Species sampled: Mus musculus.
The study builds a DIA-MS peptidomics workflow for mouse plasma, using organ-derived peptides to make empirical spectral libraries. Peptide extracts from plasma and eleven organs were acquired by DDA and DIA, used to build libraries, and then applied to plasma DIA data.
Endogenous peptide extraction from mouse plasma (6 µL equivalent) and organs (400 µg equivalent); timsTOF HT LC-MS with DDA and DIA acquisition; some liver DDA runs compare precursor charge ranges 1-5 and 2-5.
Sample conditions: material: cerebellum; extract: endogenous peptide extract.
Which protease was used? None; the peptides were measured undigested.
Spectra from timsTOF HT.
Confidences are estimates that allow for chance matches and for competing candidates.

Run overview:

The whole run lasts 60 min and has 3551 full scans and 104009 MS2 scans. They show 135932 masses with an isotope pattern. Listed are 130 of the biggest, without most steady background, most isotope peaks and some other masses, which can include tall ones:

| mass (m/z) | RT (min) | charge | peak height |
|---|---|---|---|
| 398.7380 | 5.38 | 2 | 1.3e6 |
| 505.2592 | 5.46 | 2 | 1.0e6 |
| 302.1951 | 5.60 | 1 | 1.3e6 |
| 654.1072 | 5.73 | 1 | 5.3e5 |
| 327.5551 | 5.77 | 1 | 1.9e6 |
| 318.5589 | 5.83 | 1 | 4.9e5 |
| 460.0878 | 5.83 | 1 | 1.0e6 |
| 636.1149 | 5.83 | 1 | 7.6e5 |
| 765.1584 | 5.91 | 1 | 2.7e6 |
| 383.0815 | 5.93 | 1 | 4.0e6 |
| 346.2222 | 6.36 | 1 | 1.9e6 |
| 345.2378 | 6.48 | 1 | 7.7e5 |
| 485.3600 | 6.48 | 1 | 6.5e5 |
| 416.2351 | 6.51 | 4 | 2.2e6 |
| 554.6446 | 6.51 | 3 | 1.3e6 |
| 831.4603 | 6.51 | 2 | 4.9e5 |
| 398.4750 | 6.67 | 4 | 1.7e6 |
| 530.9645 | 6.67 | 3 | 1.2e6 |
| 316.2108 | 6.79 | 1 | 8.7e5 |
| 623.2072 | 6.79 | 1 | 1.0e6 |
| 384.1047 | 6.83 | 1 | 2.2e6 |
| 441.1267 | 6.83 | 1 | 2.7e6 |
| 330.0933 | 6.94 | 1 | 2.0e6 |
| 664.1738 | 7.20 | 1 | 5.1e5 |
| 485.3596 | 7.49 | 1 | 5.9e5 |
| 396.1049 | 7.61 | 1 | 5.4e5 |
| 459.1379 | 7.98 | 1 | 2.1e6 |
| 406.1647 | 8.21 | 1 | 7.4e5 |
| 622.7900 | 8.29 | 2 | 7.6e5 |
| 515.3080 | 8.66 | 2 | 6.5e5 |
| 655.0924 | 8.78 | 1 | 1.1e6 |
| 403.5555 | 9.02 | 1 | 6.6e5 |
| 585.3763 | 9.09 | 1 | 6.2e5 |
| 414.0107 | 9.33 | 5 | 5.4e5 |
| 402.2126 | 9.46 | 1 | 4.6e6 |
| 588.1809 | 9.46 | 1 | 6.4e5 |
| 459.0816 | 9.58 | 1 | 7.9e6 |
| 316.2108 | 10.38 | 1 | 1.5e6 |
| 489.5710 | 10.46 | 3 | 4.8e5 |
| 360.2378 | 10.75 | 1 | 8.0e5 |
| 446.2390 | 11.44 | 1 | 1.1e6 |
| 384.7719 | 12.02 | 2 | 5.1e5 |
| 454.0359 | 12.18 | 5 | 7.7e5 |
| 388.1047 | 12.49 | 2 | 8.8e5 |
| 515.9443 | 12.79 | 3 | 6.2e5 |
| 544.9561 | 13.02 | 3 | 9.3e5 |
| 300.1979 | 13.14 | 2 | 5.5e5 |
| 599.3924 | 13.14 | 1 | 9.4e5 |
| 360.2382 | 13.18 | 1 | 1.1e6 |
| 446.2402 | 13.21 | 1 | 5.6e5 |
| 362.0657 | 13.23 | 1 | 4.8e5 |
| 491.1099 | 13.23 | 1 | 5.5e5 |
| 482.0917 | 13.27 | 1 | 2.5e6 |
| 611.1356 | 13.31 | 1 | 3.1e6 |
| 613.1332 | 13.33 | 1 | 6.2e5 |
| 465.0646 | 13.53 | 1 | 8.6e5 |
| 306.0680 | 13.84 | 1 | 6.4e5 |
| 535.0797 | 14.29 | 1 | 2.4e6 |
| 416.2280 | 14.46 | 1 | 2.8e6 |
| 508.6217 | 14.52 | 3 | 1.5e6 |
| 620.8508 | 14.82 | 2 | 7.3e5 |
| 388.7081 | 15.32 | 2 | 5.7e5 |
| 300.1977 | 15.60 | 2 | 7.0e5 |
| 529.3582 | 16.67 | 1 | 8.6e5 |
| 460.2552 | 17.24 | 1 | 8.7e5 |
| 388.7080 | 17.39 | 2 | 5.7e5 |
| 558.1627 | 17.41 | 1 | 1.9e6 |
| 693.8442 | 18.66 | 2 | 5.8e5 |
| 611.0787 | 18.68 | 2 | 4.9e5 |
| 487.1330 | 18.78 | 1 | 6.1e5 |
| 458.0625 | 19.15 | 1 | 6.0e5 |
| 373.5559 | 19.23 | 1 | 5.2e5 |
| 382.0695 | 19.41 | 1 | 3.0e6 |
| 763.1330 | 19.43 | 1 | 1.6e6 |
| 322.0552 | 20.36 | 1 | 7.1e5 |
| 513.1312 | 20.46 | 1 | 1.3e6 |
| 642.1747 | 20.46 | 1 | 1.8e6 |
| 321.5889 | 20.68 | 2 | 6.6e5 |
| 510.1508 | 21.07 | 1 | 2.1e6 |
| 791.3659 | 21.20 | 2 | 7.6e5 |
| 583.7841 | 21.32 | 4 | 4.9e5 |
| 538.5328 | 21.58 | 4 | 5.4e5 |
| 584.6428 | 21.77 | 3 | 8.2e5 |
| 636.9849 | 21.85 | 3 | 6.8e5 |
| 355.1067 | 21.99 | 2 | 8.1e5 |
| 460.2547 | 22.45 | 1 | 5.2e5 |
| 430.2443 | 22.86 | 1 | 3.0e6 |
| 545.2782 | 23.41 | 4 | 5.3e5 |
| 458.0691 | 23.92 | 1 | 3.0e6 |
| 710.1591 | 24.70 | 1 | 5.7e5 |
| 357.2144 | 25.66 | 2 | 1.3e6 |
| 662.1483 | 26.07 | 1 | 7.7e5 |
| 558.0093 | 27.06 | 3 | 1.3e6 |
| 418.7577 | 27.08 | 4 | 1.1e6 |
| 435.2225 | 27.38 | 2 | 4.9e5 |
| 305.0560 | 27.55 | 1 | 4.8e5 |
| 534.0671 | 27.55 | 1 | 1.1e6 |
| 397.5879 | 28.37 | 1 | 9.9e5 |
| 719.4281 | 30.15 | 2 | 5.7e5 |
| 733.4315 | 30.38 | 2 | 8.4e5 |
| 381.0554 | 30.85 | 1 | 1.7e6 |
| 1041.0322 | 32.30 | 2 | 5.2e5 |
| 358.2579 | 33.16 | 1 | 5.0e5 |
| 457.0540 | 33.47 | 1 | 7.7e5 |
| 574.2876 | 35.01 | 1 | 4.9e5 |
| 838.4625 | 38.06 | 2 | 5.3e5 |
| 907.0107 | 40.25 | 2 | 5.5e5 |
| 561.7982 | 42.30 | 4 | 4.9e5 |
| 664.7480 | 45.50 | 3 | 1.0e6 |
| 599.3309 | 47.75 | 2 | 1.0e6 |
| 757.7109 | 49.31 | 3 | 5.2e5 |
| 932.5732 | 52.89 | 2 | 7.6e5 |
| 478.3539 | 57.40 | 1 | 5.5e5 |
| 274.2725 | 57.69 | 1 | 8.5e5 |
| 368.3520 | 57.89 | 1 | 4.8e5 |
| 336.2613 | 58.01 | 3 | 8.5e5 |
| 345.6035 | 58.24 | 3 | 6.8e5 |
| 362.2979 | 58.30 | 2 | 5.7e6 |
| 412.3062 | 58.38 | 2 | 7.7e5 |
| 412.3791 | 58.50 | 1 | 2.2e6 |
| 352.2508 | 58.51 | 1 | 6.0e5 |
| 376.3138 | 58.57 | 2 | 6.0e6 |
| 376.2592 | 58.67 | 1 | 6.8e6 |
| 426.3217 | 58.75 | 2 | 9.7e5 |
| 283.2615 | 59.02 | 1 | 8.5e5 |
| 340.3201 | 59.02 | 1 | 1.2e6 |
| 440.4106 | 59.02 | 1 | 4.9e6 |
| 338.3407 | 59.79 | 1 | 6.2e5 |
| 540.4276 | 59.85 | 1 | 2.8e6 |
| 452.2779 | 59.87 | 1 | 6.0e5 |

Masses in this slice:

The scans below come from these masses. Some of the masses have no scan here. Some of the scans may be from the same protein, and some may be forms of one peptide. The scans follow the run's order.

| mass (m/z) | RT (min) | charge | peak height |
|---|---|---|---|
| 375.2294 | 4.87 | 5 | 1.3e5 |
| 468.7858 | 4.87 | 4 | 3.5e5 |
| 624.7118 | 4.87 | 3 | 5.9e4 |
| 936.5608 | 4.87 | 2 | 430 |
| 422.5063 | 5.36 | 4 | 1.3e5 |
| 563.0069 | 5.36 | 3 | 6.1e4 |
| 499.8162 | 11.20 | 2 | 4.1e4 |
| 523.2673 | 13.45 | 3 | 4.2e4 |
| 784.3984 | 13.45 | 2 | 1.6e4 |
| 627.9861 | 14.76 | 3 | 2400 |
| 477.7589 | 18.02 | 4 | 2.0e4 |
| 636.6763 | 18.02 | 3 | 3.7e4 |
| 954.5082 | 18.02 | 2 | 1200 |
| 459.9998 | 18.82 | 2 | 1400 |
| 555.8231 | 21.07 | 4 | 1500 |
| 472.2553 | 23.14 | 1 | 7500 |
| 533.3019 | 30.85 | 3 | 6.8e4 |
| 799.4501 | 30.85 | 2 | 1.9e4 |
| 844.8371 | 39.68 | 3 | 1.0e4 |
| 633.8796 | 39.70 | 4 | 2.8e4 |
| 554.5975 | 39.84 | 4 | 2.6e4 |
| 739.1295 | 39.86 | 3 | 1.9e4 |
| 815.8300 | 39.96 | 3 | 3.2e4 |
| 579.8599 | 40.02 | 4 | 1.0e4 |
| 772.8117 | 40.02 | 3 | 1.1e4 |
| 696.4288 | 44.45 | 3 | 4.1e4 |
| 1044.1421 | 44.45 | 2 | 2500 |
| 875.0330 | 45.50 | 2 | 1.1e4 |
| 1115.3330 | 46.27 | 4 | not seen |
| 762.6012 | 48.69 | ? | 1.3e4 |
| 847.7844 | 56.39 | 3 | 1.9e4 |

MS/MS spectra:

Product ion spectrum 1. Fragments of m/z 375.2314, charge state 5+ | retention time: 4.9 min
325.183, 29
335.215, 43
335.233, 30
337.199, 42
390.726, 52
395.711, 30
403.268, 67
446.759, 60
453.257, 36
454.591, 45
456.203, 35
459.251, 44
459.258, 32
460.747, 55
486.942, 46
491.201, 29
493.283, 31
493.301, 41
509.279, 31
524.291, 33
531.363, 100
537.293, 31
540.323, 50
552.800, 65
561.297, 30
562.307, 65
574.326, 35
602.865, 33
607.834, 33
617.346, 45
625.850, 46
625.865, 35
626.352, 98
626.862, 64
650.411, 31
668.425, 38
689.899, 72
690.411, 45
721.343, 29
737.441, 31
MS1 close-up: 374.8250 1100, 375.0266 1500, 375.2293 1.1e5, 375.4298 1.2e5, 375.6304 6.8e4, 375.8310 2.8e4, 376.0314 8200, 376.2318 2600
Matches: {"AVLLPKKTESHHKAKGK": "highly likely, 90%"}
Protein: Histone H2A type 1-B (H2ac4, C0HKE1) (or a close relative)
Ion assignments: 337.199 = int. HKA, 403.268 = y4, 446.759 = y8^2+, 491.201 = int. ESHH, 531.363 = y5, 552.800 = y10-18^2+, 602.865 = b11^2+, 617.346 = y11-17^2+, 625.850 = y11^2+, 668.425 = y6, 689.899 = y12^2+

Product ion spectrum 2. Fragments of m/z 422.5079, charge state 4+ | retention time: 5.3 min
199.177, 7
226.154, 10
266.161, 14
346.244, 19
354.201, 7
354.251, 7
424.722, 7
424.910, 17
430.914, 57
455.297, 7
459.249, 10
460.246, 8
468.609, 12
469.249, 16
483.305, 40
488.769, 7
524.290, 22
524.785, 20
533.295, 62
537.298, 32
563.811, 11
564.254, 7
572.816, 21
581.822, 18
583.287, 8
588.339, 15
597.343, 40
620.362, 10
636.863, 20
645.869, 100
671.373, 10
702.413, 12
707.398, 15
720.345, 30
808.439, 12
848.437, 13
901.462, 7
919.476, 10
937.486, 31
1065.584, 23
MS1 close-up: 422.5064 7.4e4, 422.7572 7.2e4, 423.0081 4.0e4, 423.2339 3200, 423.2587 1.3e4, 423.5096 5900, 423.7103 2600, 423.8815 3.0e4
Compared with scan 1, the neutral mass is about 185.12 Da lighter. Shifted by that mass, divided by the ion's charge: scan 1's y5 to 346.244 (y3 here), y6 to 483.305 (y4 here), y8^2+ to 354.201 (y6^2+ here), y11^2+ to 533.295 (y9^2+ here), y12^2+ to 597.343 (y10^2+ here).
Matches: {"AVLLPKKTESHHKAK": "almost certain, 99%"}
Protein: Histone H2A type 1-B (H2ac4, C0HKE1) (or a close relative)
Ion assignments: 226.154 = int. PK, 266.161 = int. HK, 346.244 = y3, 354.201 = y6^2+, 354.251 = int. PKK, 430.914 = y11^3+, 455.297 = int. PKKT, 460.246 = y8-18^2+, 468.609 = y12^3+, 469.249 = y8^2+, 483.305 = y4, 524.290 = y9-18^2+, 524.785 = y9-17^2+, 533.295 = y9^2+, 588.339 = y10-18^2+, 597.343 = y10^2+, 620.362 = y5, 636.863 = y11-18^2+, 645.869 = y11^2+, 671.373 = int. PKKTES, 702.413 = y12^2+, 707.398 = y6, 919.476 = y8-18, 937.486 = y8, 1065.584 = y9

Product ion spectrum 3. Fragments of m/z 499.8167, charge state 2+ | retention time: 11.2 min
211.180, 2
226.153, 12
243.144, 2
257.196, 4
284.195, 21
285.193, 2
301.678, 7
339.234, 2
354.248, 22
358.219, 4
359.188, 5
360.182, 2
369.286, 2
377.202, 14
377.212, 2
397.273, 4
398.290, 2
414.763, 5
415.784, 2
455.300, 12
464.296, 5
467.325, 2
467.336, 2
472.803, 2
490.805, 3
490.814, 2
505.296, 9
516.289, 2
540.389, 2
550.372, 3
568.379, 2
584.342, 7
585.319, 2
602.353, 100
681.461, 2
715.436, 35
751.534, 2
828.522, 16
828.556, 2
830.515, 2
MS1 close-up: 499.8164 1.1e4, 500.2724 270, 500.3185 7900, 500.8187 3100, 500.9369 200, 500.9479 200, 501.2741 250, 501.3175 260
Against scan 2, the neutral mass is about 688.38 Da lighter. Shifted by that mass, divided by the ion's charge: scan 2's y9 to 377.202 (y3 here), y11^2+ to 301.678 (y5^2+ here), y12^2+ to 358.219 (y6^2+ here).
Matches: {"AVLLPKKTE": "almost certain, 99%"}
Protein: Histone H2A type 1-B (H2ac4, C0HKE1) (or a close relative)
Ion assignments: 226.153 = int. PK, 257.196 = int. KK, 284.195 = b3, 301.678 = y5^2+, 354.248 = int. PKK, 358.219 = y6^2+, 359.188 = y3-18, 360.182 = y3-17, 369.286 = a4, 377.202 = y3, 397.273 = b4, 414.763 = y7^2+, 455.300 = y8-18^2+, 464.296 = y8^2+, 490.814 = p-18^2+, 505.296 = y4, 584.342 = y5-18, 585.319 = y5-17, 602.353 = y5, 715.436 = y6, 828.522 = y7

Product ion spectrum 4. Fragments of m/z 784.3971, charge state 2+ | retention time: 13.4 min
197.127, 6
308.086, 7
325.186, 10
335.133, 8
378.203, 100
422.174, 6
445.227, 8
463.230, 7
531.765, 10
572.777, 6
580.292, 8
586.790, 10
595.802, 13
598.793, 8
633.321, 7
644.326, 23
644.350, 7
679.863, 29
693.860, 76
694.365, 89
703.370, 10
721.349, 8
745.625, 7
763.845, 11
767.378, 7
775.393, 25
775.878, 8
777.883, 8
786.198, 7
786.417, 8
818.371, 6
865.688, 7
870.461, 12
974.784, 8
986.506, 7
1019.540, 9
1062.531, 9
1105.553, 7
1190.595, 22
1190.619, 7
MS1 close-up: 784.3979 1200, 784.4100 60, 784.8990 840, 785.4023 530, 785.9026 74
Matches: {"KGNYSERVGAGAPVY": "highly likely, 90%"}
Protein: Histone H2A type 1-B (H2ac4, C0HKE1) (or a close relative)
Ion assignments: 197.127 = int. PV, 325.186 = int. GAPV, 335.133 = int. GNY, 378.203 = y3, 463.230 = b4, 531.765 = b10^2+, 586.790 = b12-18^2+, 595.802 = b12^2+, 644.326 = b13^2+, 693.860 = b14^2+, 694.365 = b14^2+ 13C, 775.393 = p-18^2+, 775.878 = p-17^2+, 818.371 = b7-17, 1062.531 = b10, 1105.553 = y11, 1190.595 = b12

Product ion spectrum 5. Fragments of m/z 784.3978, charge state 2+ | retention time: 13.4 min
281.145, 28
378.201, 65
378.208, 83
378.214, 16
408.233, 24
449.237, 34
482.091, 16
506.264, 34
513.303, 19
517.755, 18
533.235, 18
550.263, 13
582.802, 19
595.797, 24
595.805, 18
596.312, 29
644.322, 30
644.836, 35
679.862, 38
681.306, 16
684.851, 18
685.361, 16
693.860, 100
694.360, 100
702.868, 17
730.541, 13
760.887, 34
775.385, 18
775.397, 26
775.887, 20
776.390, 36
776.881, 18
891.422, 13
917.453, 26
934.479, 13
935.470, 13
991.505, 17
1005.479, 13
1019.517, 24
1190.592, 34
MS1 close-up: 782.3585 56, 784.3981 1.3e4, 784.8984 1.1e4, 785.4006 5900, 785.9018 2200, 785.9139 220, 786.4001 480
Same precursor as scan 4 and at about the same time. Shared peaks include that scan's b12, b12^2+, b13^2+, b14^2+ and y3.
Matches: {"KGNYSERVGAGAPVY": "almost certain, 99%"}
Protein: Histone H2A type 1-B (H2ac4, C0HKE1) (or a close relative)
Ion assignments: 281.145 = y2, 378.201 = y3, 449.237 = y4, 506.264 = y5, 533.235 = b5-17, 550.263 = b5, 595.797 = b12^2+, 644.322 = b13^2+, 684.851 = b14-18^2+, 693.860 = b14^2+, 694.360 = b14^2+ 13C, 775.397 = p-18^2+, 775.887 = p-17^2+, 776.390 = p-17^2+ 13C, 917.453 = b8-17, 934.479 = b8, 991.505 = b9, 1190.592 = b12

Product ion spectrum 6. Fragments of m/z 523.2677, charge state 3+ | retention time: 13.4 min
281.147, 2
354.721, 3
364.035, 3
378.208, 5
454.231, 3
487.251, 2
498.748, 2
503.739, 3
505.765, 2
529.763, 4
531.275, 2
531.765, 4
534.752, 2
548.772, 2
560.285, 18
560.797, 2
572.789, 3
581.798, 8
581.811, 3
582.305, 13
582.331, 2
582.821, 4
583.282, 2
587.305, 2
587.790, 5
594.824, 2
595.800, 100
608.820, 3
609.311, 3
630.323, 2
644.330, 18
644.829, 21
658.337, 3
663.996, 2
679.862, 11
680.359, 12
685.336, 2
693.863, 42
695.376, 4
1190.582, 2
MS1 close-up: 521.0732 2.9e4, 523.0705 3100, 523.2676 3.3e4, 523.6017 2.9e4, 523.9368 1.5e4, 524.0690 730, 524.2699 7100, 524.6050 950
Same neutral mass as scan 5, at another charge and at about the same time. Shared peaks include scan 5's b12, b12^2+, b13^2+, b14^2+, y2 and y3.
Matches: {"KGNYSERVGAGAPVY": "highly likely, 90%"}
Protein: Histone H2A type 1-B (H2ac4, C0HKE1) (or a close relative)
Ion assignments: 281.147 = y2, 378.208 = y3, 487.251 = b9-18^2+, 531.765 = b10^2+, 560.285 = b11^2+, 595.800 = b12^2+, 644.330 = b13^2+, 644.829 = b13^2+ 13C, 685.336 = b14-17^2+, 693.863 = b14^2+, 1190.582 = b12

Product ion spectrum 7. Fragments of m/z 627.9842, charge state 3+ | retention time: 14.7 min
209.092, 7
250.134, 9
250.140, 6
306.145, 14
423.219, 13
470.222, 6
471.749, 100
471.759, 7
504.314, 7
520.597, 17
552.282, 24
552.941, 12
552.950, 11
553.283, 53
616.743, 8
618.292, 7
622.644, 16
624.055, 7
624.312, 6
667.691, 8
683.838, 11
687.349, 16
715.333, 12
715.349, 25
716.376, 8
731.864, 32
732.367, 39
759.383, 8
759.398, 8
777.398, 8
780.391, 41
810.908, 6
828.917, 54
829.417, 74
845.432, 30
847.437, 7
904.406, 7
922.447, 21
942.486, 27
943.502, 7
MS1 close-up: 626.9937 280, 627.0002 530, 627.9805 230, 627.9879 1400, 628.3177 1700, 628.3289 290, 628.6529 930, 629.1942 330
Matches: {"QPPPPPYYPPEDKKTQ": "highly likely, 90%"}
Protein: WW domain-binding protein 2 (Wbp2, P97765)
Ion assignments: 209.092 = b2-17, 306.145 = b3-17, 423.219 = y7^2+, 470.222 = int. PEDK, 471.749 = y8^2+, 504.314 = y4, 520.597 = y13^3+, 552.282 = int. PPPPY, 552.950 = y14^3+, 553.283 = y9^2+, 618.292 = int. PPPYY, 715.349 = int. PPPPYY, 731.864 = y12^2+, 732.367 = y12^2+ 13C, 759.383 = b7-18, 777.398 = b7, 780.391 = y13^2+, 828.917 = y14^2+, 829.417 = y14^2+ 13C, 845.432 = y7, 922.447 = b8-18, 942.486 = y8

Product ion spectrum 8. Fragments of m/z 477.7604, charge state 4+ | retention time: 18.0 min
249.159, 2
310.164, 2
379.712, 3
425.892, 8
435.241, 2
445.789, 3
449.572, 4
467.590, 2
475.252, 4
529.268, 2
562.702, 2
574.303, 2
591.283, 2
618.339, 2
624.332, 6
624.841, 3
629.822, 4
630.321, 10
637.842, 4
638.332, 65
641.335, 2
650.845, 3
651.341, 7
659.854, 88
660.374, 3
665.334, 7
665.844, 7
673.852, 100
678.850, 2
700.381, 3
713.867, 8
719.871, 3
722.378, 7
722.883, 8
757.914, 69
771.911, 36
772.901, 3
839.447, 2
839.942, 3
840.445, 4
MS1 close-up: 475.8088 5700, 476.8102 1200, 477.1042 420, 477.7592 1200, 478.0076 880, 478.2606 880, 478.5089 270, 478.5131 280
Matches: {"RKGNYSERVGAGAPVYLA": "highly likely, 90%"}
Protein: Histone H2A type 1-B (H2ac4, C0HKE1) (or a close relative)
Ion assignments: 425.892 = b12^3+, 449.572 = b13^3+, 574.303 = b10^2+, 629.822 = b12-17^2+, 638.332 = b12^2+, 665.334 = b13-17^2+, 673.852 = b13^2+, 713.867 = b14-17^2+, 722.378 = b14^2+, 722.883 = b14^2+ 13C, 771.911 = b15^2+

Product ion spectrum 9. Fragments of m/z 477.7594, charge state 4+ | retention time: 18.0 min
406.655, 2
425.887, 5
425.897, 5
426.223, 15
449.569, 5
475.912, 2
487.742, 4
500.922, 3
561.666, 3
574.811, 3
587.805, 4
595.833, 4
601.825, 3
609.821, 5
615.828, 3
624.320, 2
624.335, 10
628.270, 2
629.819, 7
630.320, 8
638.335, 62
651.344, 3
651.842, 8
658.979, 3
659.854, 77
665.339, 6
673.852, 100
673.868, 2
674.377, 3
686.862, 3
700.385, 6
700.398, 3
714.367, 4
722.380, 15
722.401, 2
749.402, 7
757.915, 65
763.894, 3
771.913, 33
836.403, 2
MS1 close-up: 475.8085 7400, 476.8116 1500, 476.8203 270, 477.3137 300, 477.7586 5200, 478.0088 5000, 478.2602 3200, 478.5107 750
The same precursor as scan 8 and at about the same time. Shared peaks include that scan's b12^2+, b12^3+, b13^2+, b13^3+, b14^2+ and b15^2+.
Matches: {"RKGNYSERVGAGAPVYLA": "highly likely, 90%"}
Protein: Histone H2A type 1-B (H2ac4, C0HKE1) (or a close relative)
Ion assignments: 425.887 = b12^3+, 449.569 = b13^3+, 487.742 = b8-17^2+, 601.825 = y12^2+, 609.821 = b11^2+, 629.819 = b12-17^2+, 630.320 = b12-17^2+ 13C, 638.335 = b12^2+, 665.339 = b13-17^2+, 673.852 = b13^2+, 722.380 = b14^2+, 771.913 = b15^2+

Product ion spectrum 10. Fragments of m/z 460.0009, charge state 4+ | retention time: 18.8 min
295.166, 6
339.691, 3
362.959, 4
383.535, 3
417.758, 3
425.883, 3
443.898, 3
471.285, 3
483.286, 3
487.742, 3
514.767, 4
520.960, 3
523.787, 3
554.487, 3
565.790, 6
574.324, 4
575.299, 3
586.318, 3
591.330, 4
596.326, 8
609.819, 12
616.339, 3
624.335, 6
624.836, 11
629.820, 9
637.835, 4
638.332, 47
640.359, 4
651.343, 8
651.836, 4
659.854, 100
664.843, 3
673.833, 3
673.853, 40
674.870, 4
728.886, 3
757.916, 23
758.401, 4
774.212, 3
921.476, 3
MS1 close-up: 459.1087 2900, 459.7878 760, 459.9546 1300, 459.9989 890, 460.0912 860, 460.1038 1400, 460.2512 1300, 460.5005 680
Compared with scan 9, the neutral mass is about 71.03 Da lighter. Recurring here: scan 9's b11^2+, b12^2+, b12^3+ and b13^2+.
Matches: {"RKGNYSERVGAGAPVYL": "more likely than not, 80%", "something unlisted": "less likely, 20%"}
Protein: Histone H2A type 1-B (H2ac4, C0HKE1) (or a close relative), if the peptide is right
Ion assignments: 295.166 = y2, 425.883 = b12^3+, 487.742 = b8-17^2+, 565.790 = b10-17^2+, 609.819 = b11^2+, 629.820 = b12-17^2+, 638.332 = b12^2+, 664.843 = b13-18^2+, 673.853 = b13^2+

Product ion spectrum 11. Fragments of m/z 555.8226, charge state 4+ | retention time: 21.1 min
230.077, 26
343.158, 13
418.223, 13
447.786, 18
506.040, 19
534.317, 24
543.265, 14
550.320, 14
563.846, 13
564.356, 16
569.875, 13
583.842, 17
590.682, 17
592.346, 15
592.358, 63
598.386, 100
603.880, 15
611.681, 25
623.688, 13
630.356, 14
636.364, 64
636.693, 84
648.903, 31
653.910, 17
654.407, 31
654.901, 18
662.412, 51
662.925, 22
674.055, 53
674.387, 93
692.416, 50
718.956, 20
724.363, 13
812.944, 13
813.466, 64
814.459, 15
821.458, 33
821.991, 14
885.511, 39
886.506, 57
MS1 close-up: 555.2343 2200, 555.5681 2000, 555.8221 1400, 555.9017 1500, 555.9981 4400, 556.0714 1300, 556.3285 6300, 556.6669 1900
Matches: {"SLLHKEESLGPKRPRVGFLG": "highly likely, 90%"}
Protein: Exosome complex exonuclease RRP42 (Exosc7, Q9D0M0)
Ion assignments: 563.846 = y10^2+, 583.842 = y11-17^2+, 590.682 = y16^3+, 592.358 = y11^2+, 636.364 = y17^3+, 636.693 = y17^3+ 13C, 648.903 = y12^2+, 674.055 = y18^3+, 674.387 = y18^3+ 13C, 692.416 = y13^2+, 812.944 = y15-17^2+, 821.458 = y15^2+, 885.511 = y16^2+

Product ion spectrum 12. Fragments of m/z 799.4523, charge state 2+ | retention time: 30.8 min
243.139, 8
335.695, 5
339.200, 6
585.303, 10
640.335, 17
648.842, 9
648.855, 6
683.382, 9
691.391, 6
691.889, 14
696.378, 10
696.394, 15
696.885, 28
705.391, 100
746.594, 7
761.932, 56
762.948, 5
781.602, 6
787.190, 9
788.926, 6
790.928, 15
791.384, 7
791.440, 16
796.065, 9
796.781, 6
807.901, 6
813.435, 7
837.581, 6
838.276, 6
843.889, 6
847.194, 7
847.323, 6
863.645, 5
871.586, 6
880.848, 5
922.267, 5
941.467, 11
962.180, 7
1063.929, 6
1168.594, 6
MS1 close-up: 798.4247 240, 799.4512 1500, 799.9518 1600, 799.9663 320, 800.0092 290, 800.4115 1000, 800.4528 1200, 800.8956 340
Matches: {"LAIRNDEELNKLLG": "highly likely, 90%"}
Protein: Histone H2A type 1-B (H2ac4, C0HKE1) (or a close relative)
Ion assignments: 640.335 = b11-17^2+, 648.855 = b11^2+, 683.382 = b6, 705.391 = b12^2+, 761.932 = b13^2+, 790.928 = p-17^2+, 941.467 = b8, 1168.594 = b10

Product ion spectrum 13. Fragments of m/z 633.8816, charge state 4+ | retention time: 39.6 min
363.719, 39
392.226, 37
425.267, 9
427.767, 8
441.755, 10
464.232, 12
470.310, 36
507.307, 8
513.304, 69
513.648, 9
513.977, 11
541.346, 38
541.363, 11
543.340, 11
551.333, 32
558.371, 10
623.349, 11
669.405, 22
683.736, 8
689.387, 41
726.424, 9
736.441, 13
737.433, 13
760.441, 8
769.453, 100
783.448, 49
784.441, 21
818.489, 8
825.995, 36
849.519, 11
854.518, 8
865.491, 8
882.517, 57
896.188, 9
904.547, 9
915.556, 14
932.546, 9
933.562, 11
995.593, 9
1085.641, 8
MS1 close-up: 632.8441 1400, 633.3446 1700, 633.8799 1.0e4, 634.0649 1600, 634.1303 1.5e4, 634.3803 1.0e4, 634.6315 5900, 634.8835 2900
Matches: {"RVTIAQGGVLPNIQAVLLPKKTES": "highly likely, 90%"}
Protein: Histone H2A type 1-B (H2ac4, C0HKE1) (or a close relative)
Ion assignments: 363.719 = b7^2+, 392.226 = b8^2+, 441.755 = b9^2+, 464.232 = y4, 470.310 = b4, 513.304 = y14^3+, 541.346 = b5, 543.340 = y10^2+, 623.349 = int. PNIQAV, 669.405 = b6, 689.387 = y6, 726.424 = b7, 760.441 = y14-18^2+, 769.453 = y14^2+, 783.448 = b8, 784.441 = y7-18, 825.995 = y15^2+, 854.518 = a9, 865.491 = b9-17, 882.517 = b9, 915.556 = y8, 932.546 = y18^2+, 995.593 = b10, 1085.641 = y10

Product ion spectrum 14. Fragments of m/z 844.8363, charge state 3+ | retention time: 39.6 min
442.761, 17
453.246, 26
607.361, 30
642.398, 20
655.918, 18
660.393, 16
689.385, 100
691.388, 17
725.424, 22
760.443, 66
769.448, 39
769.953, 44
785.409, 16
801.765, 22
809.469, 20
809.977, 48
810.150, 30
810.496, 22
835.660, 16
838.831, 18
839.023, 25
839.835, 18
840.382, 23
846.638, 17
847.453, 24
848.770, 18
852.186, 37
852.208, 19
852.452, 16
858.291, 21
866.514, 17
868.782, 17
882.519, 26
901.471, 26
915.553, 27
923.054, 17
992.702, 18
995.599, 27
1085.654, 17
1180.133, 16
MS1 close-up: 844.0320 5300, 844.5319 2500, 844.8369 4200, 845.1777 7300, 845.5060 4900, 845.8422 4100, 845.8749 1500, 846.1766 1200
The same neutral mass as scan 13, in a different charge state and at about the same time. Shared peaks include scan 13's b9, b10, y6, y8, y10 and y14^2+.
Matches: {"RVTIAQGGVLPNIQAVLLPKKTES": "highly likely, 90%"}
Protein: Histone H2A type 1-B (H2ac4, C0HKE1) (or a close relative)
Ion assignments: 453.246 = int. PNIQ, 607.361 = y11^2+, 660.393 = b13^2+, 689.385 = y6, 760.443 = y14-18^2+, 769.448 = y14^2+, 769.953 = y14^2+ 13C, 809.469 = b16^2+, 838.831 = p-18^3+, 866.514 = y16-18^2+, 882.519 = b9, 915.553 = y8, 995.599 = b10, 1085.654 = y10

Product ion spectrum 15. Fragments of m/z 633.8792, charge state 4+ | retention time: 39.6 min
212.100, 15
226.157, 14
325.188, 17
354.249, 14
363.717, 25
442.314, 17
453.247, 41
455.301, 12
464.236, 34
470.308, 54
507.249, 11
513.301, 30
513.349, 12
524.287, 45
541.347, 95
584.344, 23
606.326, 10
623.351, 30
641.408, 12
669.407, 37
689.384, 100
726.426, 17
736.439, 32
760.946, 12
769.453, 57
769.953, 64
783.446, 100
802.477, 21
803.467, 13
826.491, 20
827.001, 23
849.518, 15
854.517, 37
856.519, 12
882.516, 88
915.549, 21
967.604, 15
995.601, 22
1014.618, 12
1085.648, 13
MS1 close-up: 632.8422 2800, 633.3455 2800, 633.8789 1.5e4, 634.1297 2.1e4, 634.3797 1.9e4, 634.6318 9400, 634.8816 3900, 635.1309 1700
The same neutral mass as scan 14, at another charge and at about the same time. Recurring here: scan 14's b9, b10, y6, y8, y10 and y14^2+.
Matches: {"RVTIAQGGVLPNIQAVLLPKKTES": "almost certain, 99%"}
Protein: Histone H2A type 1-B (H2ac4, C0HKE1) (or a close relative)
Ion assignments: 226.157 = int. PK, 325.188 = int. LPN, 354.249 = int. PKK, 363.717 = b7^2+, 442.314 = a4, 453.247 = int. PNIQ, 455.301 = int. PKKT, 464.236 = y4, 470.308 = b4, 513.301 = y14^3+, 513.349 = a5, 524.287 = int. PNIQA, 541.347 = b5, 584.344 = int. PKKTE, 623.351 = int. PNIQAV, 641.408 = a6, 669.407 = b6, 689.384 = y6, 726.426 = b7, 760.946 = y14-17^2+, 769.453 = y14^2+, 769.953 = y14^2+ 13C, 783.446 = b8, 802.477 = y7, 854.517 = a9, 882.516 = b9, 915.549 = y8, 967.604 = a10, 995.601 = b10, 1014.618 = y9, 1085.648 = y10

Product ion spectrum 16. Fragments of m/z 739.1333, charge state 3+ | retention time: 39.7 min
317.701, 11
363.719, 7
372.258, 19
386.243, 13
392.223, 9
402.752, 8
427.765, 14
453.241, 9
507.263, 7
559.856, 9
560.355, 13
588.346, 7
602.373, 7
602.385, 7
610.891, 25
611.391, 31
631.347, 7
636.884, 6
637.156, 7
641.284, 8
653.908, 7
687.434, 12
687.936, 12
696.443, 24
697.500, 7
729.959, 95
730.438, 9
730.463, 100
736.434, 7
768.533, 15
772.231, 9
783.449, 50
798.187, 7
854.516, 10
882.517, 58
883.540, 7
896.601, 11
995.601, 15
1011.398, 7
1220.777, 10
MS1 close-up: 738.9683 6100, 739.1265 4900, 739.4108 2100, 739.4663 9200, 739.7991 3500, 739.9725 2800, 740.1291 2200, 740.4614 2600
Relative to scan 14, this peptide measures about 317.11 Da lighter. Shared peaks include that scan's b9 and b10. Shifted by that mass, divided by the ion's charge: that scan's y10 to 768.533 (y7 here), y14^2+ to 610.891 (y11^2+ here).
Matches: {"RVTIAQGGVLPNIQAVLLPKK": "highly likely, 90%"}
Protein: Histone H2A type 1-B (H2ac4, C0HKE1) (or a close relative)
Ion assignments: 363.719 = b7^2+, 372.258 = y3, 392.223 = b8^2+, 602.373 = y11-17^2+, 610.891 = y11^2+, 611.391 = y11^2+ 13C, 697.500 = y6, 768.533 = y7, 783.449 = b8, 854.516 = a9, 882.517 = b9, 896.601 = y8, 995.601 = b10, 1220.777 = y11

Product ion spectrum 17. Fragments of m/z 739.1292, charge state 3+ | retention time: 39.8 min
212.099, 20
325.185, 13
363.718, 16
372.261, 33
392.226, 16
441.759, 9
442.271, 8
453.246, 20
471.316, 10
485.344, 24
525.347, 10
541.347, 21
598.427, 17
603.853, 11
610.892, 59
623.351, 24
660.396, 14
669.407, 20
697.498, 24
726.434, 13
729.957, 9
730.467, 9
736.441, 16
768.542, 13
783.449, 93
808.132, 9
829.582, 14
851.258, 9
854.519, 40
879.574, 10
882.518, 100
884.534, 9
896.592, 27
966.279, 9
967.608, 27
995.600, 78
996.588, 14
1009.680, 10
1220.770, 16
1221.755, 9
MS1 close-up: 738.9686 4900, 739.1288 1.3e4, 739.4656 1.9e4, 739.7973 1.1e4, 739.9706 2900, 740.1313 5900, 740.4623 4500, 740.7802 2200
The same precursor as scan 16 and at about the same time. Shared peaks include that scan's b9, b10, y3, y6, y7, y8, y11 and y11^2+.
Matches: {"RVTIAQGGVLPNIQAVLLPKK": "almost certain, 99%"}
Protein: Histone H2A type 1-B (H2ac4, C0HKE1) (or a close relative)
Ion assignments: 325.185 = int. LPN, 363.718 = b7^2+, 372.261 = y3, 392.226 = b8^2+, 441.759 = b9^2+, 453.246 = int. PNIQ, 485.344 = y4, 541.347 = b5, 598.427 = y5, 603.853 = b12^2+, 610.892 = y11^2+, 623.351 = int. PNIQAV, 660.396 = b13^2+, 669.407 = b6, 697.498 = y6, 726.434 = b7, 768.542 = y7, 783.449 = b8, 854.519 = a9, 879.574 = y8-17, 882.518 = b9, 896.592 = y8, 967.608 = a10, 995.600 = b10, 1009.680 = y9, 1220.770 = y11

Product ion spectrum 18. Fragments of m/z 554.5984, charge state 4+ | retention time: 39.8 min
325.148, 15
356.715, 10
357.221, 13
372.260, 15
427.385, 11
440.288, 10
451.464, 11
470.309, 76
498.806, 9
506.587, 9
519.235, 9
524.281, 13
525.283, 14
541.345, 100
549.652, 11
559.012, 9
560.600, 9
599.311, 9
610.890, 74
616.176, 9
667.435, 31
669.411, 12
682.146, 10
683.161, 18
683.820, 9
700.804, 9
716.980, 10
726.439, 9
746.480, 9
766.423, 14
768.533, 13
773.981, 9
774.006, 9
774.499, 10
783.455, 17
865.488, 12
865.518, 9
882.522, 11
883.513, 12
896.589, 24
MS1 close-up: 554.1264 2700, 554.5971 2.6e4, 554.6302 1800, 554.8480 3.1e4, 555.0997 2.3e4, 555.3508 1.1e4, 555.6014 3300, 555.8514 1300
The same neutral mass as scan 17, in a different charge state and at about the same time. Recurring here: that scan's b6, b7, b8, b9, y3, y7, y8 and y11^2+.
Matches: {"RVTIAQGGVLPNIQAVLLPKK": "almost certain, 99%"}
Protein: Histone H2A type 1-B (H2ac4, C0HKE1) (or a close relative)
Ion assignments: 357.221 = b3, 372.260 = y3, 440.288 = y8-17^2+, 470.309 = b4, 524.281 = int. PNIQA, 541.345 = b5, 559.012 = y16^3+, 610.890 = y11^2+, 667.435 = y12^2+, 669.411 = b6, 716.980 = y13^2+, 726.439 = b7, 766.423 = b8-17, 768.533 = y7, 773.981 = y15^2+, 783.455 = b8, 865.488 = b9-17, 882.522 = b9, 896.589 = y8

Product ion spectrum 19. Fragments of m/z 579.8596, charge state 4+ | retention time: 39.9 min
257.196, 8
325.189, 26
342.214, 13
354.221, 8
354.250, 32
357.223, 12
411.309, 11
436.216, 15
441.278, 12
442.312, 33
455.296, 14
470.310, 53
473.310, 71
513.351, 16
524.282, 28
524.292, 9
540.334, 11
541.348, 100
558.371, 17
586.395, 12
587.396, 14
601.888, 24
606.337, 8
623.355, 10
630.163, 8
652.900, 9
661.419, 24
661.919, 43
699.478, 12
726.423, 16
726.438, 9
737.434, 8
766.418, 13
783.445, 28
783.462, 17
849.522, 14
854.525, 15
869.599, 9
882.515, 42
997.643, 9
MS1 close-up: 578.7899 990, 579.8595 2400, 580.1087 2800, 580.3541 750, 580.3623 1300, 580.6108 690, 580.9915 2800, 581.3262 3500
Against scan 16, this peptide measures about 101.03 Da heavier. Recurring here: that scan's b8 and b9. Shifted by that mass, divided by the ion's charge: scan 16's y8 to 997.643 (y9 here), y11^2+ to 661.419 (y12^2+ here).
Matches: {"RVTIAQGGVLPNIQAVLLPKKT": "almost certain, 99%"}
Protein: Histone H2A type 1-B (H2ac4, C0HKE1) (or a close relative)
Ion assignments: 257.196 = int. KK, 325.189 = int. LPN, 354.250 = int. PKK, 357.223 = b3, 441.278 = y12^3+, 442.312 = a4, 455.296 = y4-18, 470.310 = b4, 473.310 = y4, 513.351 = a5, 524.282 = int. PNIQA, 541.348 = b5, 586.395 = y5, 623.355 = int. PNIQAV, 652.900 = y12-17^2+, 661.419 = y12^2+, 699.478 = y6, 726.423 = b7, 766.418 = b8-17, 783.445 = b8, 854.525 = a9, 869.599 = y8, 882.515 = b9, 997.643 = y9

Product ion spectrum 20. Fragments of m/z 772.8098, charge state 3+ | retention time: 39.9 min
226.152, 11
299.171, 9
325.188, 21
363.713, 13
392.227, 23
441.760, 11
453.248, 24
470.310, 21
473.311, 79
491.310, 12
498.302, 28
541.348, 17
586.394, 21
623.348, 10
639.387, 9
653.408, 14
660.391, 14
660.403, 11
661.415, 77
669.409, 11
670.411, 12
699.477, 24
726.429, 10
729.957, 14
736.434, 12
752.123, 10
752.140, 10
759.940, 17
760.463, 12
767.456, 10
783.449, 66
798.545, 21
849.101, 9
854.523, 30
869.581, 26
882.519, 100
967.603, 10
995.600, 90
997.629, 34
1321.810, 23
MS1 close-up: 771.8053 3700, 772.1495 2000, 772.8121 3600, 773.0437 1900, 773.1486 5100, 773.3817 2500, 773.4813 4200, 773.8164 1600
Same neutral mass as scan 19, in a different charge state and at about the same time. Shared peaks include scan 19's b8, b9, y4, y5, y6, y8, y9 and y12^2+.
Matches: {"RVTIAQGGVLPNIQAVLLPKKT": "almost certain, 99%"}
Protein: Histone H2A type 1-B (H2ac4, C0HKE1) (or a close relative)
Ion assignments: 299.171 = int. QAV, 325.188 = int. LPN, 363.713 = b7^2+, 392.227 = b8^2+, 441.760 = b9^2+, 453.248 = int. PNIQ, 470.310 = b4, 473.311 = y4, 498.302 = b10^2+, 541.348 = b5, 586.394 = y5, 623.348 = int. PNIQAV, 660.391 = b13^2+, 661.415 = y12^2+, 669.409 = b6, 699.477 = y6, 726.429 = b7, 759.940 = b15^2+, 783.449 = b8, 798.545 = y7, 854.523 = a9, 869.581 = y8, 882.519 = b9, 967.603 = a10, 995.600 = b10, 997.629 = y9, 1321.810 = y12

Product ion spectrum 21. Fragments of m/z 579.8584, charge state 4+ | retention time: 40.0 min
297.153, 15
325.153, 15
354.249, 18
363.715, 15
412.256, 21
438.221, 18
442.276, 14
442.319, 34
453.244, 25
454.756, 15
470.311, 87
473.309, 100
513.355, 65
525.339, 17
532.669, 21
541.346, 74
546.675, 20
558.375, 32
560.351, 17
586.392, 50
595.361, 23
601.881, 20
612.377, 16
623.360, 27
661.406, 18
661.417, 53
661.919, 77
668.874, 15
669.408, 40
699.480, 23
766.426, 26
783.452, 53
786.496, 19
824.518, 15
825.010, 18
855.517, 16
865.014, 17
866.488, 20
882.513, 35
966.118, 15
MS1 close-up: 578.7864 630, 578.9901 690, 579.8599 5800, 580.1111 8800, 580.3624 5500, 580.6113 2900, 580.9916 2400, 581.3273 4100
The same neutral mass as scan 20, at another charge and at about the same time. Shared peaks include scan 20's b6, b7^2+, b8, b9, y4, y5, y6 and y12^2+.
Matches: {"RVTIAQGGVLPNIQAVLLPKKT": "highly likely, 90%"}
Protein: Histone H2A type 1-B (H2ac4, C0HKE1) (or a close relative)
Ion assignments: 354.249 = int. PKK, 363.715 = b7^2+, 412.256 = int. IQAV, 442.319 = a4, 470.311 = b4, 473.309 = y4, 513.355 = a5, 541.346 = b5, 586.392 = y5, 661.417 = y12^2+, 661.919 = y12^2+ 13C, 669.408 = b6, 699.480 = y6, 766.426 = b8-17, 783.452 = b8, 824.518 = y16^2+, 882.513 = b9

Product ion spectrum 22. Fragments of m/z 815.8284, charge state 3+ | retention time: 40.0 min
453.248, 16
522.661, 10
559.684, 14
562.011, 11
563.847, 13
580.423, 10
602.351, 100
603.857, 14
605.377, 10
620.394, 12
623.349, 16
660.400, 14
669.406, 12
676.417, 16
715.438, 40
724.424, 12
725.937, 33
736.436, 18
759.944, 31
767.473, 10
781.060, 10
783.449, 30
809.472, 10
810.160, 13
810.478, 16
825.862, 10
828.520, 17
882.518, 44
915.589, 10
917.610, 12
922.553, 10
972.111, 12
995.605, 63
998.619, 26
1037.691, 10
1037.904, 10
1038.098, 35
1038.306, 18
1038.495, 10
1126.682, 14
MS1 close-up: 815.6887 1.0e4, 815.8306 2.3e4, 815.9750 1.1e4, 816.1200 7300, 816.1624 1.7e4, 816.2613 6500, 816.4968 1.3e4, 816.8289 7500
Against scan 14, the neutral mass is about 87.02 Da lighter. Recurring here: that scan's b9, b10, b13^2+ and b16^2+. Shifted by that mass, divided by the ion's charge: that scan's y6 to 602.351 (y5 here), y8 to 828.520 (y7 here), y10 to 998.619 (y9 here), y11^2+ to 563.847 (y10^2+ here), y14^2+ to 725.937 (y13^2+ here).
Matches: {"RVTIAQGGVLPNIQAVLLPKKTE": "almost certain, 99%"}
Protein: Histone H2A type 1-B (H2ac4, C0HKE1) (or a close relative)
Ion assignments: 453.248 = int. PNIQ, 563.847 = y10^2+, 602.351 = y5, 603.857 = b12^2+, 620.394 = y11^2+, 623.349 = int. PNIQAV, 660.400 = b13^2+, 669.406 = b6, 715.438 = y6, 724.424 = b14^2+, 725.937 = y13^2+, 759.944 = b15^2+, 783.449 = b8, 809.472 = b16^2+, 828.520 = y7, 882.518 = b9, 922.553 = b18^2+, 995.605 = b10, 998.619 = y9, 1126.682 = y10

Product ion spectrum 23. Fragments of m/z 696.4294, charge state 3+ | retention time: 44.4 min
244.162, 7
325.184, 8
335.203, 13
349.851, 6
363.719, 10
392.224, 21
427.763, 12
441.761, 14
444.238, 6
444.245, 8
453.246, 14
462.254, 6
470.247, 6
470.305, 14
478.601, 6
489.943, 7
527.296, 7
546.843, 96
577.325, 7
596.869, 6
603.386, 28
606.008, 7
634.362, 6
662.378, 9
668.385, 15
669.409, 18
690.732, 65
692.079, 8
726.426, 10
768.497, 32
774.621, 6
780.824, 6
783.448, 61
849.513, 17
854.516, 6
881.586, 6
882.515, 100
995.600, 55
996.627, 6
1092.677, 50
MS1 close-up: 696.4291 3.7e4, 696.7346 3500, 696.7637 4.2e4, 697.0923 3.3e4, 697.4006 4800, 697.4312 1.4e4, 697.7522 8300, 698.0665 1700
Relative to scan 18, the neutral mass is about 128.10 Da lighter. The peaks in common include scan 18's b4, b6, b7, b8 and b9. Moved by the same mass, divided by the ion's charge: scan 18's y3 to 244.162 (y2 here), y8 to 768.497 (y7 here), y11^2+ to 546.843 (y10^2+ here), y12^2+ to 603.386 (y11^2+ here).
Matches: {"RVTIAQGGVLPNIQAVLLPK": "highly likely, 90%"}
Protein: Histone H2A type 1-B (H2ac4, C0HKE1) (or a close relative)
Ion assignments: 244.162 = y2, 325.184 = int. LPN, 335.203 = b6^2+, 363.719 = b7^2+, 392.224 = b8^2+, 441.761 = b9^2+, 453.246 = int. PNIQ, 470.305 = b4, 546.843 = y10^2+, 603.386 = y11^2+, 669.409 = b6, 726.426 = b7, 768.497 = y7, 783.448 = b8, 854.516 = a9, 881.586 = y8, 882.515 = b9, 995.600 = b10, 1092.677 = y10

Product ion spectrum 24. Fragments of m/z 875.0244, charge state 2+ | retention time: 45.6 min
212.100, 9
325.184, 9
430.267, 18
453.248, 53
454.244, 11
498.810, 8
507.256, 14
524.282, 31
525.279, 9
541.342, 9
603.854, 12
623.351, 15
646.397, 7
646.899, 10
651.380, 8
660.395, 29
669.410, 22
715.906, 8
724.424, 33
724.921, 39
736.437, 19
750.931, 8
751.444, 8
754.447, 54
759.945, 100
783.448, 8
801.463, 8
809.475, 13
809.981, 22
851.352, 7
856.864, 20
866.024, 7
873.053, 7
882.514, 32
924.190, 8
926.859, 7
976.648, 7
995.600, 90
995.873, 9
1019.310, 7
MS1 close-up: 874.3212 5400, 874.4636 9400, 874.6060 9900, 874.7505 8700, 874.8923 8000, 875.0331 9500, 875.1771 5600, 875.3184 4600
Against scan 23, this peptide measures about 338.23 Da lighter. Recurring here: that scan's b6, b8, b9 and b10. Moved by the same mass: scan 23's y7 to 430.267 (y4 here), y10 to 754.447 (y7 here).
Matches: {"RVTIAQGGVLPNIQAVL": "almost certain, 99%"}
Protein: Histone H2A type 1-B (H2ac4, C0HKE1) (or a close relative)
Ion assignments: 430.267 = y4, 453.248 = int. PNIQ, 524.282 = int. PNIQA, 541.342 = b5, 603.854 = b12^2+, 623.351 = int. PNIQAV, 660.395 = b13^2+, 669.410 = b6, 715.906 = b14-17^2+, 724.424 = b14^2+, 724.921 = b14^2+ 13C, 750.931 = b15-18^2+, 754.447 = y7, 759.945 = b15^2+, 783.448 = b8, 809.475 = b16^2+, 809.981 = b16^2+ 13C, 866.024 = p-18^2+, 882.514 = b9, 995.600 = b10

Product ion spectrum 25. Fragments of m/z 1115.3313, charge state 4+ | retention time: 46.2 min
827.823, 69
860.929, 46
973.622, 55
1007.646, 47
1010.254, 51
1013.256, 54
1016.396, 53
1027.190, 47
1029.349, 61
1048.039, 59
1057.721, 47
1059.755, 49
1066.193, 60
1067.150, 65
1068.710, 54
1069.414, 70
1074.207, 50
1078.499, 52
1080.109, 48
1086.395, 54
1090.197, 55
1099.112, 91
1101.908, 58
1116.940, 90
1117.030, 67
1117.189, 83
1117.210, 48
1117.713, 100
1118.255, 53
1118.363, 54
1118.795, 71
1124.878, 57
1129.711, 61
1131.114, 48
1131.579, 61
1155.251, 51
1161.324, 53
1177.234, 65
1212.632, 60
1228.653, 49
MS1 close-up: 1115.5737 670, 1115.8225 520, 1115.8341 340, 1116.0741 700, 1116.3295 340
Matches: no reliable match

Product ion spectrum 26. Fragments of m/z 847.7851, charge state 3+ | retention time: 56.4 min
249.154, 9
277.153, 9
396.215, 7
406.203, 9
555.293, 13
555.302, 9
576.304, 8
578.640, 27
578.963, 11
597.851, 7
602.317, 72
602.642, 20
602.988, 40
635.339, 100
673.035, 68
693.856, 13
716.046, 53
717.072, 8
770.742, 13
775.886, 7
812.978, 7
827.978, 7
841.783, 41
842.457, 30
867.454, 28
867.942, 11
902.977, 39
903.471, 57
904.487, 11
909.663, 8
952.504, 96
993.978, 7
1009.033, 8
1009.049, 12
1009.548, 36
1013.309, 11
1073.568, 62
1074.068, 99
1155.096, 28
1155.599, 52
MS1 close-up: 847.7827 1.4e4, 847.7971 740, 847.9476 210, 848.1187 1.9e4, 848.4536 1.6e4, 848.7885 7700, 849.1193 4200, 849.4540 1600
Matches: {"KGNYSERVGAGAPVYLAAVLEYLT": "highly likely, 90%"}
Protein: Histone H2A type 1-B (H2ac4, C0HKE1) (or a close relative)
Ion assignments: 396.215 = y3, 693.856 = b14^2+, 841.783 = p-18^3+, 867.454 = b17^2+, 902.977 = b18^2+, 903.471 = b18^2+ 13C, 952.504 = b19^2+, 1009.049 = b20^2+, 1073.568 = b21^2+, 1074.068 = b21^2+ 13C, 1155.096 = b22^2+, 1155.599 = b22^2+ 13C

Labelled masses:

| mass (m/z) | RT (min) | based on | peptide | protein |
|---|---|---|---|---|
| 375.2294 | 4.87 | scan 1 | AVLLPKKTESHHKAKGK | H2ac4 (or a close relative) |
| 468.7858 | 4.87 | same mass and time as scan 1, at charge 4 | AVLLPKKTESHHKAKGK | H2ac4 (or a close relative) |
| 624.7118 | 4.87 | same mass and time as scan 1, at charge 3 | AVLLPKKTESHHKAKGK | H2ac4 (or a close relative) |
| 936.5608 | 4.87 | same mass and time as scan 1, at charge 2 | AVLLPKKTESHHKAKGK | H2ac4 (or a close relative) |
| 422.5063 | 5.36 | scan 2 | AVLLPKKTESHHKAK | H2ac4 (or a close relative) |
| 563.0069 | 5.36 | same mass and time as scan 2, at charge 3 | AVLLPKKTESHHKAK | H2ac4 (or a close relative) |
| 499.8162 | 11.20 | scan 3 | AVLLPKKTE | H2ac4 (or a close relative) |
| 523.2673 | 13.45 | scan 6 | KGNYSERVGAGAPVY | H2ac4 (or a close relative) |
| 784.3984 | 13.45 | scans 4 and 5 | KGNYSERVGAGAPVY | H2ac4 (or a close relative) |
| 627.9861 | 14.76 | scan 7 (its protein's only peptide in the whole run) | QPPPPPYYPPEDKKTQ | Wbp2 (rests on one peptide) |
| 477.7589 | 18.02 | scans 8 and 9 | RKGNYSERVGAGAPVYLA | H2ac4 (or a close relative) |
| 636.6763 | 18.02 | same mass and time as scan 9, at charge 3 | RKGNYSERVGAGAPVYLA | H2ac4 (or a close relative) |
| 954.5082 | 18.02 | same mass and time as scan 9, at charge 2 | RKGNYSERVGAGAPVYLA | H2ac4 (or a close relative) |
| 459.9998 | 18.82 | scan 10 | RKGNYSERVGAGAPVYL (uncertain) | H2ac4 (or a close relative), if the peptide is right |
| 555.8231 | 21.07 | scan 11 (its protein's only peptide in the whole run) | SLLHKEESLGPKRPRVGFLG | Exosc7 (rests on one peptide) |
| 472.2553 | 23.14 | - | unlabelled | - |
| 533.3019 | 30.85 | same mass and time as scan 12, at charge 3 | LAIRNDEELNKLLG | H2ac4 (or a close relative) |
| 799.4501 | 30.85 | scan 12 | LAIRNDEELNKLLG | H2ac4 (or a close relative) |
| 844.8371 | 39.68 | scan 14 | RVTIAQGGVLPNIQAVLLPKKTES | H2ac4 (or a close relative) |
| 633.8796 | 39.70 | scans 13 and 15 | RVTIAQGGVLPNIQAVLLPKKTES | H2ac4 (or a close relative) |
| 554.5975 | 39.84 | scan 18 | RVTIAQGGVLPNIQAVLLPKK | H2ac4 (or a close relative) |
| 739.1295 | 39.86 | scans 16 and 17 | RVTIAQGGVLPNIQAVLLPKK | H2ac4 (or a close relative) |
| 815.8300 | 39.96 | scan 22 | RVTIAQGGVLPNIQAVLLPKKTE | H2ac4 (or a close relative) |
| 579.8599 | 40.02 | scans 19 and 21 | RVTIAQGGVLPNIQAVLLPKKT | H2ac4 (or a close relative) |
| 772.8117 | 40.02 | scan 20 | RVTIAQGGVLPNIQAVLLPKKT | H2ac4 (or a close relative) |
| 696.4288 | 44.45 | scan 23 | RVTIAQGGVLPNIQAVLLPK | H2ac4 (or a close relative) |
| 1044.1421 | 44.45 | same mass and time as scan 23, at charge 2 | RVTIAQGGVLPNIQAVLLPK | H2ac4 (or a close relative) |
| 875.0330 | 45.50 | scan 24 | RVTIAQGGVLPNIQAVL | H2ac4 (or a close relative) |
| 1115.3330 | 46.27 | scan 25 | unlabelled | - |
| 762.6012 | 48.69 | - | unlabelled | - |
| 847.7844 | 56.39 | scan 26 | KGNYSERVGAGAPVYLAAVLEYLT | H2ac4 (or a close relative) |

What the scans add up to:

- Scans 1, 2, 3, 4, 5, 6, 8, 9, 12, 13, 14, 15, 16, 17, 18, 19, 20, 21, 22, 23, 24 and 26: 13 peptides of Histone H2A type 1-B (H2ac4, C0HKE1). These scans cover residues 36-60 and 86-130 of its 130 residues. Each could also come from a close relative. Scan 10 may belong here too.